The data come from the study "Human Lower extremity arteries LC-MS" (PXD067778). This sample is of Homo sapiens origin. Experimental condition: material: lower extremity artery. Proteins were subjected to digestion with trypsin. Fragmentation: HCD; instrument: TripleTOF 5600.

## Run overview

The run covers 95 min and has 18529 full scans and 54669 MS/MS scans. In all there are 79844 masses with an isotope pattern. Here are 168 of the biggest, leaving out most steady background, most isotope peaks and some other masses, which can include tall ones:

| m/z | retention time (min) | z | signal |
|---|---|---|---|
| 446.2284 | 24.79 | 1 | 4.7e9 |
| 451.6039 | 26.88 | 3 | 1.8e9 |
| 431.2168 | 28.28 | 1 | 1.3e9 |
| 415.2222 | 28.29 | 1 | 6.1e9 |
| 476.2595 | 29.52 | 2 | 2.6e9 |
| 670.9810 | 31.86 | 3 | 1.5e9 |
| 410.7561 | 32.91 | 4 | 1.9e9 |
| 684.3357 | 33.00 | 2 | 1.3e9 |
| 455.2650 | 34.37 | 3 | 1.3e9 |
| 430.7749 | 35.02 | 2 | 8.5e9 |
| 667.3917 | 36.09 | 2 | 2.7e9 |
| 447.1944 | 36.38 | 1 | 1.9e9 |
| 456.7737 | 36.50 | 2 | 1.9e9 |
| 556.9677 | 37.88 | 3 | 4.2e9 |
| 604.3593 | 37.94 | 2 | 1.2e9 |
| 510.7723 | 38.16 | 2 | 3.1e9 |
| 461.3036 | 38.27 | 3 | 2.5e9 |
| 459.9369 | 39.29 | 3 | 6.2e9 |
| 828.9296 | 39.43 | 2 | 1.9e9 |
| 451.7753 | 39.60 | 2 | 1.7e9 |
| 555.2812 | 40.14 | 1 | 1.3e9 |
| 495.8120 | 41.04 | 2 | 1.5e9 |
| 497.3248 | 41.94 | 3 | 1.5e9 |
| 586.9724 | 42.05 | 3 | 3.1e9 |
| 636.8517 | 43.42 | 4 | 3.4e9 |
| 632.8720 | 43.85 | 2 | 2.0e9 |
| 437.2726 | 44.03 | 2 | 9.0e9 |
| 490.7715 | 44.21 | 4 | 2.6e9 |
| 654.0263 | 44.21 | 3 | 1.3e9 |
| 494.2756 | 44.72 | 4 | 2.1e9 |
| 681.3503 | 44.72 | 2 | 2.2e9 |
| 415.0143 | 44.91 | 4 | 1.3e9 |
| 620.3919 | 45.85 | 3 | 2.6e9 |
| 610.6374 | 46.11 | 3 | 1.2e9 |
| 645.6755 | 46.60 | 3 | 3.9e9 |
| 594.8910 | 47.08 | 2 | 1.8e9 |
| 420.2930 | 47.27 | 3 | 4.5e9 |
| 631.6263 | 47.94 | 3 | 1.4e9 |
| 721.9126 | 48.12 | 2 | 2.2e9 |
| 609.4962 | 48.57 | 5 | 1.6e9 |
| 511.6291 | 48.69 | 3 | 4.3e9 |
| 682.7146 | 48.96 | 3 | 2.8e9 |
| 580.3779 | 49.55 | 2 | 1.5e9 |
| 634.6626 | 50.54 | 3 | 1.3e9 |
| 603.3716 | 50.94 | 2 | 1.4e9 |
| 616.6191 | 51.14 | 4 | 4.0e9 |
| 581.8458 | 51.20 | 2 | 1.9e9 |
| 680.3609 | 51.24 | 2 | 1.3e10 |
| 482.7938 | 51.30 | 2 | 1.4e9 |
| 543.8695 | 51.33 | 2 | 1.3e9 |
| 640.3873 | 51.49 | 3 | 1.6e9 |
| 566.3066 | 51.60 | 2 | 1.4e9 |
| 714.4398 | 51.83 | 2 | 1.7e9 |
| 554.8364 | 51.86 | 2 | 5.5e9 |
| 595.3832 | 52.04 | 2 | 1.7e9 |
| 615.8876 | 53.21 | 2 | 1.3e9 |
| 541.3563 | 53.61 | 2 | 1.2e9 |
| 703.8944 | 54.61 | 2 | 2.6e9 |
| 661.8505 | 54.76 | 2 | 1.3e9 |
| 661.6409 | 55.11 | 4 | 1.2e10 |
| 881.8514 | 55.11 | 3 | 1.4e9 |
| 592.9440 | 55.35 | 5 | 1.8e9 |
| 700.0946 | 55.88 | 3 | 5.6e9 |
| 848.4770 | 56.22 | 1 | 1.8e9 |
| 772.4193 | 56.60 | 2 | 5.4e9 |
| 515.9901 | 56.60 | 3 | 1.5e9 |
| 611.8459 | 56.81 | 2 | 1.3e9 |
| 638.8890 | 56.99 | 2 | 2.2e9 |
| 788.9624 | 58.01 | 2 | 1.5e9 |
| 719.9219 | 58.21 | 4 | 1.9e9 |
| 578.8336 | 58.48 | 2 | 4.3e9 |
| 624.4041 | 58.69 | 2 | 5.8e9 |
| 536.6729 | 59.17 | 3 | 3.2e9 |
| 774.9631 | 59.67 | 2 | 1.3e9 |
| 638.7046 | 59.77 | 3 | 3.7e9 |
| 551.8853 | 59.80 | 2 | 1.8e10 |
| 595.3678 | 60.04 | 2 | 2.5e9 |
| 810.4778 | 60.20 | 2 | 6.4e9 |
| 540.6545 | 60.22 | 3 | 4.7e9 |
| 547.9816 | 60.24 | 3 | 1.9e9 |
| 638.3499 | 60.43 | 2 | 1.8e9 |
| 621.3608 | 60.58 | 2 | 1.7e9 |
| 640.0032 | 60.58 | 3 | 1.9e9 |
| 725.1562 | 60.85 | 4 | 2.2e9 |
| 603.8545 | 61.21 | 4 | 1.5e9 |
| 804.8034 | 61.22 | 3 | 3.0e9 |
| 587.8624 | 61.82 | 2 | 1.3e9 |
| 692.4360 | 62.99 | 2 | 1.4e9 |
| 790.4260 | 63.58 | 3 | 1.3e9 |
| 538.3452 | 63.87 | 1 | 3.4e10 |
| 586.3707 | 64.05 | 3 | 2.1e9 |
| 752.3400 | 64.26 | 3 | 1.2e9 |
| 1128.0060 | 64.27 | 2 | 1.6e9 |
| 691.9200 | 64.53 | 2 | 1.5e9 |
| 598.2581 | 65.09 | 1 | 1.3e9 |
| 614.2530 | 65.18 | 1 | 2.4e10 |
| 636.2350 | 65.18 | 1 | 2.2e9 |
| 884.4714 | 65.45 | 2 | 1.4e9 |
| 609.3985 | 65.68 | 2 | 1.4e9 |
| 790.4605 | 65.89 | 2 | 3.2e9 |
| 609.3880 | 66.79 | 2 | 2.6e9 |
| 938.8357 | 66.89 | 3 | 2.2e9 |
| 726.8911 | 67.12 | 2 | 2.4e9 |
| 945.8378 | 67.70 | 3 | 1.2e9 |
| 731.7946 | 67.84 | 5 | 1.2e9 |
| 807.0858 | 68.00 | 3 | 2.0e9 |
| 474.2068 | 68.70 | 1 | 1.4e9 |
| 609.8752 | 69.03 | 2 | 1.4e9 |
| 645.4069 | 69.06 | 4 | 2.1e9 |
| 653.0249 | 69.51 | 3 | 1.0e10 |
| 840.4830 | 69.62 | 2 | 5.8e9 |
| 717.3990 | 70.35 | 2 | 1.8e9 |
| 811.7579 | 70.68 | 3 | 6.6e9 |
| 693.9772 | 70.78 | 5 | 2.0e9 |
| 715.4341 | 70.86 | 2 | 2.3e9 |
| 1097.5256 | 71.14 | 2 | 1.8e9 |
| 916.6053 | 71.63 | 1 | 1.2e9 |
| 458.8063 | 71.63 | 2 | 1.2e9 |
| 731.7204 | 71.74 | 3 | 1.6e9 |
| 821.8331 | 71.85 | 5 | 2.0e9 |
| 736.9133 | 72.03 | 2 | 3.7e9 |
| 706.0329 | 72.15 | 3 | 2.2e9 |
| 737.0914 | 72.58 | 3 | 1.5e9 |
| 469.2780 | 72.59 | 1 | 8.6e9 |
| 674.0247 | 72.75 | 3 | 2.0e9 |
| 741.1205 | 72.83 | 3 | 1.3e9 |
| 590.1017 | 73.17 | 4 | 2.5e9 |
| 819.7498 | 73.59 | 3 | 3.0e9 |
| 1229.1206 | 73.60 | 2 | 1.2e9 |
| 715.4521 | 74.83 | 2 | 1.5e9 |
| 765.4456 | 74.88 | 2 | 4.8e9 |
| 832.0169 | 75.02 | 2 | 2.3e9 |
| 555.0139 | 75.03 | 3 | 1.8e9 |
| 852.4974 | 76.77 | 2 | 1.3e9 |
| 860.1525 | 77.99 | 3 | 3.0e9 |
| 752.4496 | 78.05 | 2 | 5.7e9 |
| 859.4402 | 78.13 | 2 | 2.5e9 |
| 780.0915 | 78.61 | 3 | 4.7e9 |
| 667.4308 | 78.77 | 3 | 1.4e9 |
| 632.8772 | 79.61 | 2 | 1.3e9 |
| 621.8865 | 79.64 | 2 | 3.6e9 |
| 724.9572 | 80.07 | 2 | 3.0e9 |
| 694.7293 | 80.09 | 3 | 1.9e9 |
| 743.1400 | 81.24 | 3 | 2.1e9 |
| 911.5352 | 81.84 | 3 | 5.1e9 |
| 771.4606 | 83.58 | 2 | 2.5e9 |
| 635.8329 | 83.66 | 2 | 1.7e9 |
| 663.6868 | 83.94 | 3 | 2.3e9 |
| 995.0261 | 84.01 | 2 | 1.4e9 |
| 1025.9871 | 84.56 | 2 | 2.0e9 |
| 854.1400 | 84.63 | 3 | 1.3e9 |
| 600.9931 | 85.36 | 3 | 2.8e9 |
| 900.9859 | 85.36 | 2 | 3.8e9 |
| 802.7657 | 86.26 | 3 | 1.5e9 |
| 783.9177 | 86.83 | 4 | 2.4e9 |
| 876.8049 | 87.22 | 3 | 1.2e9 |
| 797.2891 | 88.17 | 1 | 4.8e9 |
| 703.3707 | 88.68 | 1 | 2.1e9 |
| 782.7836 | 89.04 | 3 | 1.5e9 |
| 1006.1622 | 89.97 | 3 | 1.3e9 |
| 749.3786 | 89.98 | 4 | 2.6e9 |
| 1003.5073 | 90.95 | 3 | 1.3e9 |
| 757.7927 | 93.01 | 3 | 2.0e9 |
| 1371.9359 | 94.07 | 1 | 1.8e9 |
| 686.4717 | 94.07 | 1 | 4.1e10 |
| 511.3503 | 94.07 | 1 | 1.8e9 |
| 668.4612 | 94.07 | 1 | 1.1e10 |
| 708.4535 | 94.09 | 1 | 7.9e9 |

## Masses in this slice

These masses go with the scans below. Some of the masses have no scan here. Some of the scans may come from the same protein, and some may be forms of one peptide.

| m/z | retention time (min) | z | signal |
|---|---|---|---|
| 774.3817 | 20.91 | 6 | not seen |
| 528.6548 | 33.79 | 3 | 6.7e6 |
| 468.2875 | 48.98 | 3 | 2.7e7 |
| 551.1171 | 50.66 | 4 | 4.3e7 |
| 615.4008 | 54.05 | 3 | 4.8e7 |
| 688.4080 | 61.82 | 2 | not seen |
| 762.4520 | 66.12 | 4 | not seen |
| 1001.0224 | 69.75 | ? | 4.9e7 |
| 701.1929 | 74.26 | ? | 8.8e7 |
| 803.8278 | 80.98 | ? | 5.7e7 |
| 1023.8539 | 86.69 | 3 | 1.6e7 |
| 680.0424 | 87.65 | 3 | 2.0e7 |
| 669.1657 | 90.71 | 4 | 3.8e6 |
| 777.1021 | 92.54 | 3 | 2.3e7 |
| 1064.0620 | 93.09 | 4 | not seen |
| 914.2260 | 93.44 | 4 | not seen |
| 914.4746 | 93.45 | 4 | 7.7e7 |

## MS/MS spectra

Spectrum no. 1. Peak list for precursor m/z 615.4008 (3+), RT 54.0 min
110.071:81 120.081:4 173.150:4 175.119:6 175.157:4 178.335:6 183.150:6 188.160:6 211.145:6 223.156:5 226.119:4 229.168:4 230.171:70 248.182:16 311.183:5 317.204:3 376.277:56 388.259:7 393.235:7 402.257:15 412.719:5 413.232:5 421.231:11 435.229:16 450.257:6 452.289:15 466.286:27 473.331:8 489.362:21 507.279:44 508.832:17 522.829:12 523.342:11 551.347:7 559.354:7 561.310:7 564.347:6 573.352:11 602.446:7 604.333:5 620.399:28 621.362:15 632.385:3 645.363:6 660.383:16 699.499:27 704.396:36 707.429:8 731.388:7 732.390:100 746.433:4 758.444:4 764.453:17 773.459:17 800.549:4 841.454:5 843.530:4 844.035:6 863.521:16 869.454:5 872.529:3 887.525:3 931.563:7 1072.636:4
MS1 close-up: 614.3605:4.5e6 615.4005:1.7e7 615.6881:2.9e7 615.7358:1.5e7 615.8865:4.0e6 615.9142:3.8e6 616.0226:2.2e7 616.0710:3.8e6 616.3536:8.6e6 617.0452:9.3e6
Sequence: [TMT6plex]-SK[TMT6plex]EQLTPLIK[TMT6plex], probability 99%
From: Apolipoprotein A-II (APOA2, P02652)
Peaks accounted for: intact tag 230.171 | b1 317.204 | y1 376.277 | b3^2+ 402.257 | b4^2+ 466.286 | y2 489.362 | b5^2+ 522.829 | b6-H2O^2+ 564.347 | b6^2+ 573.352 | y3 602.446 | y4 699.499 | y5 800.549 | b4 931.563
Another precursor seems to contribute: [TMT6plex]-YGGPQHIVGSPFK[TMT6plex]/3 at m/z 615.69, with b2 450.257 | b3 507.279 | b4 604.333 | y3 620.399 | y4 707.429 | b5 732.390 | y5 764.453 | y6 863.521 | b6 869.454

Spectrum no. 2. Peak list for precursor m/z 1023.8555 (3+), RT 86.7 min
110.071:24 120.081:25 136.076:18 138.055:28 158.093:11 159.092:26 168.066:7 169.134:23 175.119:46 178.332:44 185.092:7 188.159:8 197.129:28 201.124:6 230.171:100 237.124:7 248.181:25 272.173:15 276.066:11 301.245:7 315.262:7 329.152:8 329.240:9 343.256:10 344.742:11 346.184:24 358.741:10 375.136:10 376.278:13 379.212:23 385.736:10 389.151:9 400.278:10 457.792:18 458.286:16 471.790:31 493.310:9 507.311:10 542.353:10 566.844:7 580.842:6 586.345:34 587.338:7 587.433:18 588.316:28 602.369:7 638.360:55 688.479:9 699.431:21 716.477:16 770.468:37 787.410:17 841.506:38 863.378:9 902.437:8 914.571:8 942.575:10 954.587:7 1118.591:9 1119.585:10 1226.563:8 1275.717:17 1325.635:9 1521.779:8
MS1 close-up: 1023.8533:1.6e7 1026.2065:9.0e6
Sequence: [TMT6plex]-K[TMT6plex]EPEAFDWSPVVTYVC[Carbamidomethyl]DLEGNR, probability 99%
From: Nicotinamide N-methyltransferase (NNMT, P40261)
Peaks accounted for: imm F 120.081 | imm Y 136.076 | y1-NH3 158.093 | imm W 159.092 | y1 175.119 | intact tag 230.171 | y3 346.184 | b2^2+ 358.741 | int. VC[Carbamidomethyl]D 375.136 | int. DWS 389.151 | b4^2+ 471.790 | b5^2+ 507.311 | b6^2+ 580.842 | b1 587.433 | y5 588.316 | b7^2+ 638.360 | a2 688.479 | b2 716.477 | y7 863.378 | b4 942.575 | y10 1226.563 | b7 1275.717 | y11 1325.635
Another precursor seems to contribute: [TMT6plex]-VEQIAAIAQELNELDYHDAVNVNDR/3 at m/z 1023.52, with b2 458.286 | b3 586.345 | b4 699.431 | b5 770.468 | y7 787.410 | b6 841.506 | y8 902.437 | b7 954.587

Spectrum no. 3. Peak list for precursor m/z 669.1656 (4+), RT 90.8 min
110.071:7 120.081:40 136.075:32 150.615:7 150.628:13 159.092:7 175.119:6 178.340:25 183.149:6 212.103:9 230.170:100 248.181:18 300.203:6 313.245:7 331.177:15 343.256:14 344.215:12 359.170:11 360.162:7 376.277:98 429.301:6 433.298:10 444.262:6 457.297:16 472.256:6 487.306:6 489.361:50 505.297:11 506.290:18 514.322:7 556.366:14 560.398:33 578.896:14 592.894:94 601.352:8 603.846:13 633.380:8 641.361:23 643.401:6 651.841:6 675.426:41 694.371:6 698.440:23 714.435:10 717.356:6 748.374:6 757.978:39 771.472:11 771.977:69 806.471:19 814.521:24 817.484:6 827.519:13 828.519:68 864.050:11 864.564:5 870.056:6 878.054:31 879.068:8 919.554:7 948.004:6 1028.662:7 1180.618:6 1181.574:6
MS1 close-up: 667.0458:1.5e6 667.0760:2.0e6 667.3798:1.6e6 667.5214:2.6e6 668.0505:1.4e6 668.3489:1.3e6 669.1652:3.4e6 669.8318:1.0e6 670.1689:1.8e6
Sequence: [TMT6plex]-NLGSLLK[TMT6plex]PGGFLVIMDALK[TMT6plex], probability 99%
From: Nicotinamide N-methyltransferase (NNMT, P40261)
Peaks accounted for: imm F 120.081 | int. PGG 212.103 | intact tag 230.170 | b1 344.215 | int. PGGF 359.170 | int. IMD 360.162 | y1 376.277 | a2 429.301 | b2 457.297 | int. PGGFL 472.256 | y2 489.361 | b3 514.322 | y3 560.398 | b7^2+ 592.894 | b4 601.352 | y4 675.426 | b10^2+ 698.440 | b5 714.435 | b11^2+ 771.977 | y5 806.471 | b6 827.519 | b12^2+ 828.519 | b13^2+ 878.054 | y6 919.554

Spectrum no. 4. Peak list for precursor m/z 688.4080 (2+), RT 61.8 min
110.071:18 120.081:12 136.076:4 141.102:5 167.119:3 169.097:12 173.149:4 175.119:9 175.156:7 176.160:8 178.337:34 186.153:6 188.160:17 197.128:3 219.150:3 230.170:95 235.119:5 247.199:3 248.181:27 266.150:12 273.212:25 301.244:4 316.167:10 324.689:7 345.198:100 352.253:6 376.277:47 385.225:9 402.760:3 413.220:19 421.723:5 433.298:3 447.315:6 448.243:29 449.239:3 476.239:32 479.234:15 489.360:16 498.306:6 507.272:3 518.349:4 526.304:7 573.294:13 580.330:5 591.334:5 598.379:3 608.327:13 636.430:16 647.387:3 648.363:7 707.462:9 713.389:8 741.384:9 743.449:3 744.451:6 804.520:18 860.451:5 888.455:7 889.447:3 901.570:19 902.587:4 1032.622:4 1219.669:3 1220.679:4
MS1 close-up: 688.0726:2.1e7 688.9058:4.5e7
Sequence: unidentified
Several fragments fit a peptide of similar m/z: [TMT6plex]-DMPPAFIK[TMT6plex]/2 at m/z 688.91, with y1 376.277 | b2 476.239 | y2 489.360 | b3 573.294 | y3 636.430 | y4 707.462 | b5 741.384 | y5 804.520 | y6 901.570

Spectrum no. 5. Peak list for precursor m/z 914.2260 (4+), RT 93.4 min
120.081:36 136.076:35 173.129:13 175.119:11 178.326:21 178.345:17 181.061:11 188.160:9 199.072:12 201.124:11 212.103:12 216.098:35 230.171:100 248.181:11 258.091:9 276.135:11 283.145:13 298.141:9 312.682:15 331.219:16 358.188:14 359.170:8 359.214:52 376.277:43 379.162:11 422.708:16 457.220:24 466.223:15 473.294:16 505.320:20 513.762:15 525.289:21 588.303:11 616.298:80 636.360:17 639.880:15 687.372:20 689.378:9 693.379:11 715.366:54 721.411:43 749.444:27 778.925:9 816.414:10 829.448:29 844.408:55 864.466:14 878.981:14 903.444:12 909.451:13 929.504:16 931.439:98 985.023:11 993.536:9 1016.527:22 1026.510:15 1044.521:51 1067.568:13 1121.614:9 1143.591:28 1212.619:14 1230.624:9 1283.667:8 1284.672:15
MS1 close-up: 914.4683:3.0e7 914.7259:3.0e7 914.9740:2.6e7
Sequence: [TMT6plex]-EPC[Carbamidomethyl]VESLVSQYFQTVTDYGK[TMT6plex]DLMEK[TMT6plex], probability 99%
From: Apolipoprotein A-II (APOA2, P02652)
Peaks accounted for: imm F 120.081 | imm Y 136.076 | int. SL-CO 173.129 | int. SL 201.124 | int. SQ 216.098 | intact tag 230.171 | int. PC[Carbamidomethyl] 258.091 | int. FQ 276.135 | a1 331.219 | b1 359.214 | y1 376.277 | int. SQY 379.162 | int. K[TMT6plex]D 473.294 | y2 505.320 | a3 588.303 | b3 616.298 | y3 636.360 | y7^2+ 639.880 | a4 687.372 | int. DYGK[TMT6plex] 693.379 | b4 715.366 | y8^2+ 721.411 | y4 749.444 | y9^2+ 778.925 | a5 816.414 | y10^2+ 829.448 | b5 844.408 | y5 864.466 | y11^2+ 878.981 | a6 903.444 | y12^2+ 929.504 | b6 931.439 | y13-NH3^2+ 985.023 | y13^2+ 993.536 | a7 1016.527 | b7-H2O 1026.510 | b7 1044.521 | b8 1143.591 | y16^2+ 1212.619 | b9 1230.624

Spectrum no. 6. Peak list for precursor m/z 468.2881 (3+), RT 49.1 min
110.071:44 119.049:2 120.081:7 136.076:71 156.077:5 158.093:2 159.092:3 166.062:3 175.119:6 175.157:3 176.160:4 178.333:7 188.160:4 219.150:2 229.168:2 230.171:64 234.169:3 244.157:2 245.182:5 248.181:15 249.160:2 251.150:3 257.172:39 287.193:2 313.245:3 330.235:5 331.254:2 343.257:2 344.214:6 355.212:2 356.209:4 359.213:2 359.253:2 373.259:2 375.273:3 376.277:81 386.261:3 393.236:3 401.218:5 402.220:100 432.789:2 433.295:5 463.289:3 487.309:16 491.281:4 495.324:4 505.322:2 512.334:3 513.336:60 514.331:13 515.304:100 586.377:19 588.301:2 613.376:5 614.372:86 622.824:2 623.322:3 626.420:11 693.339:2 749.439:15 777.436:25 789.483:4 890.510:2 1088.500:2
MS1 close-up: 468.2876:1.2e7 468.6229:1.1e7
Sequence: [TMT6plex]-GDIVYIHK[TMT6plex], probability 99%
From: Vinexin (SORBS3, O60504)
Peaks accounted for: imm H 110.071 | imm Y 136.076 | intact tag 230.171 | int. IH 251.150 | y2^2+ 257.172 | b1 287.193 | y1-NH3 359.253 | y1 376.277 | b2 402.220 | a3 487.309 | y2-H2O 495.324 | y2 513.336 | b3 515.304 | a4 586.377 | b4 614.372 | y3 626.420 | a5 749.439 | b5 777.436 | y4 789.483

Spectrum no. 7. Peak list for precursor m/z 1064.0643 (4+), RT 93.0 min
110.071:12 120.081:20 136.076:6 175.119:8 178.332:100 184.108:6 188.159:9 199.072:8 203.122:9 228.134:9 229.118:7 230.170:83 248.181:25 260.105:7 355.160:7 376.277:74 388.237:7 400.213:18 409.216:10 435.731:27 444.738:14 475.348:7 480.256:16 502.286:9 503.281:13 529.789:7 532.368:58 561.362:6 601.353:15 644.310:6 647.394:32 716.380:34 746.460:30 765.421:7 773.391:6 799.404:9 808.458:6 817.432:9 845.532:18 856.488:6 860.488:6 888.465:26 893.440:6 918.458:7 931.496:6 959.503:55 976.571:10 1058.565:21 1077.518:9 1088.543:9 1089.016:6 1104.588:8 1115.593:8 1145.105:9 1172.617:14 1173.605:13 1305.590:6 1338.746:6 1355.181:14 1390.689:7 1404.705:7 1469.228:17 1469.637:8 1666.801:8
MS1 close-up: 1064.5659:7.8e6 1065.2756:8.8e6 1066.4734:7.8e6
Sequence: [TMT6plex]-GTGGVDTAAVGGVFDVSNADRLGFSEVELVQMVVDGVK[TMT6plex], probability 99%
From: Creatine kinase B-type (CKB, P12277)
Peaks accounted for: imm F 120.081 | int. VQ 228.134 | int. EV 229.118 | intact tag 230.170 | int. QM 260.105 | y1 376.277 | b2 388.237 | y2 475.348 | b4 502.286 | y3 532.368 | b5 601.353 | y4 647.394 | b6 716.380 | y5 746.460 | b7 817.432 | y6 845.532 | b8 888.465 | b9 959.503 | y7 976.571 | b10 1058.565 | b21^2+ 1088.543 | b11 1115.593 | b22^2+ 1145.105 | b12 1172.617 | b23^2+ 1173.605 | b26^2+ 1355.181 | b27^2+ 1404.705 | b28^2+ 1469.228

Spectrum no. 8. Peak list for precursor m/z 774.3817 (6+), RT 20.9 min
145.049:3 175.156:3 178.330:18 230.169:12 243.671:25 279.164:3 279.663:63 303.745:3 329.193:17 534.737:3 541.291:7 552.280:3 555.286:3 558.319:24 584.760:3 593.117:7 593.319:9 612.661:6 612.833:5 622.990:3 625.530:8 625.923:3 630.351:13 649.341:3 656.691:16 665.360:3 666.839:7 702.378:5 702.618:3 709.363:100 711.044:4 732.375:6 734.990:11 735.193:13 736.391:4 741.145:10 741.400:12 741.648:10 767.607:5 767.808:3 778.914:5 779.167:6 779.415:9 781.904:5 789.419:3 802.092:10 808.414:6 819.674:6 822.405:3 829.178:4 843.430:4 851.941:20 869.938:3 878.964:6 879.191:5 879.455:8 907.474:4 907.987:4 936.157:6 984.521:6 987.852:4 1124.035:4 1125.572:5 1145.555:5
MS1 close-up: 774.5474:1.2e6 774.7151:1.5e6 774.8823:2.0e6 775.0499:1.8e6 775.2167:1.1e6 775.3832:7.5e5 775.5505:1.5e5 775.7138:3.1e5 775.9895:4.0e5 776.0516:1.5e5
Sequence: unassigned

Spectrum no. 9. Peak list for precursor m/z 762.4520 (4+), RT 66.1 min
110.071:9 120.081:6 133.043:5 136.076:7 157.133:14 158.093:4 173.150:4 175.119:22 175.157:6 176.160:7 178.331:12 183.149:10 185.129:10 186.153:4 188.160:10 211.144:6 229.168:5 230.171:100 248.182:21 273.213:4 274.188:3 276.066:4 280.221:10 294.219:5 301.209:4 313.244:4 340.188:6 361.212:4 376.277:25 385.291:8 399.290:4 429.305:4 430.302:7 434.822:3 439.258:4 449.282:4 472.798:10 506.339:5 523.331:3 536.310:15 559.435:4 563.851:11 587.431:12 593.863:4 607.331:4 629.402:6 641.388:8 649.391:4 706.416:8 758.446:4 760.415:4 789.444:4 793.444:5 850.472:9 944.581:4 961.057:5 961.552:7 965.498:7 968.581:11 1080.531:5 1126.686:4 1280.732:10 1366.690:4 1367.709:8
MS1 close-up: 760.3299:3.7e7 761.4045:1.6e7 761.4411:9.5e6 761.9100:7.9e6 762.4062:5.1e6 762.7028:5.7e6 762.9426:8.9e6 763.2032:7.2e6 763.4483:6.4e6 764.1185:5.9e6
Sequence: [TMT6plex]-K[TMT6plex]PLVDDPGEK[TMT6plex]PSQPIEVLLER, probability 90%
From: Vinexin (SORBS3, O60504)
Peaks accounted for: y1-NH3 158.093 | y1 175.119 | intact tag 230.171 | b1^2+ 294.219 | b3^2+ 399.290 | b5^2+ 506.339 | a1 559.435 | b6^2+ 563.851 | b1 587.431 | y5 629.402 | y6 758.446 | y15^2+ 961.057 | y15^2+ isotope 961.552 | y8 968.581 | b6 1126.686 | y11 1280.732

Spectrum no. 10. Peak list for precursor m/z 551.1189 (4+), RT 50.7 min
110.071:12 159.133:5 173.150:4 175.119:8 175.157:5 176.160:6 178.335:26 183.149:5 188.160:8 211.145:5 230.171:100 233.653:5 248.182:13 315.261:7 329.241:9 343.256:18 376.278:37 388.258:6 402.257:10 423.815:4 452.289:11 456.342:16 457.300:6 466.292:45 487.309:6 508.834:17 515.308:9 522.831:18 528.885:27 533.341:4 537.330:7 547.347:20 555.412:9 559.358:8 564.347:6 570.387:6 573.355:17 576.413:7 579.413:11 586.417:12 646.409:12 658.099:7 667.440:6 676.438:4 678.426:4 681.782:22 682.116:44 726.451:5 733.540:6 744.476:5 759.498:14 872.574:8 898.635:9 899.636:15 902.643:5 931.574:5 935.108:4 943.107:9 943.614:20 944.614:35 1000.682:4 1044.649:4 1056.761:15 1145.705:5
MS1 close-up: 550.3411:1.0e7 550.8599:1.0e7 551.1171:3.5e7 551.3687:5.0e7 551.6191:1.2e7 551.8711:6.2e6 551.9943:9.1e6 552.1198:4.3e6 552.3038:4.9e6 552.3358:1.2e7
Compared with scan 1, the neutral mass is about 357.27 Da heavier. The peaks in common include that scan's b3^2+, b4, b4^2+, b5^2+, b6^2+ and y1. Moved by the same mass: scan 1's y4 to 1056.761 (y5 here).
Sequence: [TMT6plex]-SK[TMT6plex]EQLTPLIK[TMT6plex]K[TMT6plex], probability 99%
From: Apolipoprotein A-II (APOA2, P02652)
Peaks accounted for: intact tag 230.171 | y1 376.278 | b3^2+ 402.257 | y3^2+ 423.815 | b4^2+ 466.292 | b5^2+ 522.831 | y5^2+ 528.885 | b6-H2O^2+ 564.347 | b6^2+ 573.355 | y6^2+ 579.413 | b8^2+ 678.426 | b9-NH3^2+ 726.451 | y2 733.540 | b4 931.574 | b5 1044.649 | y5 1056.761 | b6 1145.705

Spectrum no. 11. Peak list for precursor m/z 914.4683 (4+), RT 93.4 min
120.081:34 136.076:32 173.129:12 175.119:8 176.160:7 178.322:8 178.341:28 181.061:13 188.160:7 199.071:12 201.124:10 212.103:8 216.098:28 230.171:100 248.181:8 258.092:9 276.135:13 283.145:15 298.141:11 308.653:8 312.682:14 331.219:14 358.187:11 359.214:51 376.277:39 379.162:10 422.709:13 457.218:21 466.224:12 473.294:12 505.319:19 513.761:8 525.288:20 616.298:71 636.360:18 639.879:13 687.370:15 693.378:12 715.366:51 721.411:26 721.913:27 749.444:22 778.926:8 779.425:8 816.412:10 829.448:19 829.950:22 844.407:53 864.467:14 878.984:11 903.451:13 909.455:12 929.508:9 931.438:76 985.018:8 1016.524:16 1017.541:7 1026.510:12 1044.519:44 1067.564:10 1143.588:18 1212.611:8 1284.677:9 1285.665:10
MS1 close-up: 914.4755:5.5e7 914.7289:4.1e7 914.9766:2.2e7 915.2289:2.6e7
Compared with scan 5, the neutral mass is about 0.97 Da heavier. Shared peaks include scan 5's y4, y5, y7^2+, y8^2+, y9^2+, y10^2+, y11^2+ and y12^2+.
Sequence: [TMT6plex]-EPC[Carbamidomethyl]VESLVSQYFQ[Deamidated]TVTDYGK[TMT6plex]DLMEK[TMT6plex], probability 80% or [TMT6plex]-EPC[Carbamidomethyl]VESLVSQ[Deamidated]YFQTVTDYGK[TMT6plex]DLMEK[TMT6plex], probability 10%
From: Apolipoprotein A-II (APOA2, P02652)
Peaks accounted for (best match): imm F 120.081 | imm Y 136.076 | int. SL-CO 173.129 | int. SL 201.124 | int. SQ 216.098 | intact tag 230.171 | int. PC[Carbamidomethyl] 258.092 | a1 331.219 | b1 359.214 | y1 376.277 | int. SQY 379.162 | int. K[TMT6plex]D 473.294 | y2 505.319 | b3 616.298 | y3 636.360 | y7^2+ 639.879 | a4 687.370 | int. DYGK[TMT6plex] 693.378 | b4 715.366 | y8^2+ 721.411 | y8^2+ isotope 721.913 | y4 749.444 | y9^2+ 778.926 | y9^2+ isotope 779.425 | a5 816.412 | y10^2+ 829.448 | y10^2+ isotope 829.950 | b5 844.407 | y5 864.467 | y11^2+ 878.984 | a6 903.451 | y12^2+ 929.508 | b6 931.438 | y13-H2O^2+ 985.018 | a7 1016.524 | b7-H2O 1026.510 | b7 1044.519 | y14^2+ 1067.564 | b8 1143.588 | b9-H2O 1212.611

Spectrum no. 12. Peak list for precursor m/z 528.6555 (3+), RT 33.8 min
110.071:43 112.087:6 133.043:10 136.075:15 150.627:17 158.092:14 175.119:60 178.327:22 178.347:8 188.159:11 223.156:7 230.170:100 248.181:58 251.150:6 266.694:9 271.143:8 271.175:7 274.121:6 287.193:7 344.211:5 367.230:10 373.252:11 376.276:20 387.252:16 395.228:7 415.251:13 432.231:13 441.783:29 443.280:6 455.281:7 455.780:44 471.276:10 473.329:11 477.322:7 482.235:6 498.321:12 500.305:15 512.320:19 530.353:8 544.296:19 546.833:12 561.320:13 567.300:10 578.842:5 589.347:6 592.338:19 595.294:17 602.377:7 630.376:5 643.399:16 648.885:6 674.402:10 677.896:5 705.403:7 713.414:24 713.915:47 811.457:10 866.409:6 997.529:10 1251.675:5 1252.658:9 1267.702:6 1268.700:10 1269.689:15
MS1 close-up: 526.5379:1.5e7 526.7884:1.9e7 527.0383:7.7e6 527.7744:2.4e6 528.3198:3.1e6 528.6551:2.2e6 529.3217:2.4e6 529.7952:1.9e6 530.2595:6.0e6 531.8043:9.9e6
Sequence: [TMT6plex]-K[TMT6plex]GEHIC[Carbamidomethyl]LIR, probability 99%
From: Vinexin (SORBS3, O60504)
Peaks accounted for: imm H 110.071 | imm R-NH3 112.087 | imm C(cam) 133.043 | y1-NH3 158.092 | y1 175.119 | intact tag 230.170 | y2-NH3 271.175 | b3^2+ 387.252 | b4^2+ 455.780 | b5^2+ 512.320 | y4-NH3 544.296 | y4 561.320 | b6^2+ 592.338 | b7^2+ 648.885 | y5 674.402 | y6 811.457 | y8 997.529

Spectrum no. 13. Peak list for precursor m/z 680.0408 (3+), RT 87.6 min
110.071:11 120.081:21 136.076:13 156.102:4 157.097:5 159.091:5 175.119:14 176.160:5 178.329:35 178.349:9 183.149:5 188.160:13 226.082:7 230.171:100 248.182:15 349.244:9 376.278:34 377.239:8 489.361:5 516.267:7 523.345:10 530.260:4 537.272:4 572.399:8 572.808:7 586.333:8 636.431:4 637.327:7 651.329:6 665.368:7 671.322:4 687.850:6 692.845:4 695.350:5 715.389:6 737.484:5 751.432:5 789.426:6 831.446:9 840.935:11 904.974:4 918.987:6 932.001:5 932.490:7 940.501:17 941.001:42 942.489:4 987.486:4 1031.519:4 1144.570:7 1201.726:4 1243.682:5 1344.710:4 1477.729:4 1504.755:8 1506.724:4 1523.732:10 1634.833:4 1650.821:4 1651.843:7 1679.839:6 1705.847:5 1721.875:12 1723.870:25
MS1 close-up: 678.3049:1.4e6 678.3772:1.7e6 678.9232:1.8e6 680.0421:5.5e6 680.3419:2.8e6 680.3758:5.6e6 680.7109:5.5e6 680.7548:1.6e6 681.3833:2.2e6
Sequence: [TMT6plex]-FC[Carbamidomethyl]TGLTQIETLFK[TMT6plex] + a sodium ion in place of a proton (+21.982 Da) (site open), probability 90%
From: Creatine kinase B-type (CKB, P12277)
Peaks accounted for: imm F 120.081 | intact tag 230.171 | a1 349.244 | y1 376.278 | b1 377.239 | y2 523.345 | b2 537.272 | y3 636.431 | b4 695.350 | y4 737.484 | y11^2+ 751.432 | y12^2+ 831.446

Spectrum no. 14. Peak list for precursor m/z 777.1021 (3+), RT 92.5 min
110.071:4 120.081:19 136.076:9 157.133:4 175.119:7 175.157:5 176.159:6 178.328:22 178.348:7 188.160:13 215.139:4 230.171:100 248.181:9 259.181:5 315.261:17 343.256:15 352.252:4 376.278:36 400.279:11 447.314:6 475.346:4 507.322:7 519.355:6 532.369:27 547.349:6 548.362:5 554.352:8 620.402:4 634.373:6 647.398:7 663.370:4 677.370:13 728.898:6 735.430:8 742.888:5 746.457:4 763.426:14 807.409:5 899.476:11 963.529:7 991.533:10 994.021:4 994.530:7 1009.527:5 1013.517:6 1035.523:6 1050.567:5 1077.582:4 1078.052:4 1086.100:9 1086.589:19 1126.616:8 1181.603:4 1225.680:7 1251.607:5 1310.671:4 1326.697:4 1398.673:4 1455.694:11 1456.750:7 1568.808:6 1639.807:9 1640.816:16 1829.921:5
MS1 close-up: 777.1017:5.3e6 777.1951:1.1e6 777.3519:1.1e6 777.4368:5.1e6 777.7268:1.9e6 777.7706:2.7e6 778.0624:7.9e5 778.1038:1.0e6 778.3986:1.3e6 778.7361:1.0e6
Sequence: unassigned

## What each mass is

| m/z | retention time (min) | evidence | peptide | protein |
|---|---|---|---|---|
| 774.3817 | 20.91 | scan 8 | unknown | - |
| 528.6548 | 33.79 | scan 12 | [TMT6plex]-K[TMT6plex]GEHIC[Carbamidomethyl]LIR | SORBS3 |
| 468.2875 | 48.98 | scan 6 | [TMT6plex]-GDIVYIHK[TMT6plex] | SORBS3 |
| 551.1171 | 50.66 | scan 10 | [TMT6plex]-SK[TMT6plex]EQLTPLIK[TMT6plex]K[TMT6plex] | APOA2 |
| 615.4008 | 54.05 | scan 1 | [TMT6plex]-SK[TMT6plex]EQLTPLIK[TMT6plex] | APOA2 |
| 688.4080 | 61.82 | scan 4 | unknown | - |
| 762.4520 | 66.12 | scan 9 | [TMT6plex]-K[TMT6plex]PLVDDPGEK[TMT6plex]PSQPIEVLLER | SORBS3 |
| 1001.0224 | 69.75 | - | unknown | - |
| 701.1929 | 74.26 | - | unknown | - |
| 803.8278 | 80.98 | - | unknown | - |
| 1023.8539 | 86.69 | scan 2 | [TMT6plex]-K[TMT6plex]EPEAFDWSPVVTYVC[Carbamidomethyl]DLEGNR | NNMT |
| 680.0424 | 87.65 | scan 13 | [TMT6plex]-FC[Carbamidomethyl]TGLTQIETLFK[TMT6plex], carrying a sodium ion in place of a proton (+21.982 Da) at an undetermined site | CKB |
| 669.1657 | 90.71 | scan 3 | [TMT6plex]-NLGSLLK[TMT6plex]PGGFLVIMDALK[TMT6plex] | NNMT |
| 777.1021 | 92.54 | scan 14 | unknown | - |
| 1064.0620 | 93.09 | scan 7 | [TMT6plex]-GTGGVDTAAVGGVFDVSNADRLGFSEVELVQMVVDGVK[TMT6plex] | CKB |
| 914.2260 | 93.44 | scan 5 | [TMT6plex]-EPC[Carbamidomethyl]VESLVSQYFQTVTDYGK[TMT6plex]DLMEK[TMT6plex] | APOA2 |
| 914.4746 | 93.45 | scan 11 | [TMT6plex]-EPC[Carbamidomethyl]VESLVSQYFQ[Deamidated]TVTDYGK[TMT6plex]DLMEK[TMT6plex] (uncertain) | APOA2 |

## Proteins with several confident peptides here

- Scans 1, 5, 10 and 11: 3 peptides of Apolipoprotein A-II (APOA2, P02652). These scans cover residues 27-51 and 68-78 of its 100 residues.
- Scans 2 and 3: 2 peptides of Nicotinamide N-methyltransferase (NNMT, P40261). These scans cover residues 100-121 and 182-200 of its 264 residues.
- Scans 6, 9 and 12: 3 peptides of Vinexin (SORBS3, O60504). These scans cover residues 257-277, 404-411 and 477-485 of its 671 residues.
- Scans 7 and 13: 2 peptides of Creatine kinase B-type (CKB, P12277). These scans cover residues 253-265 and 321-358 of its 381 residues.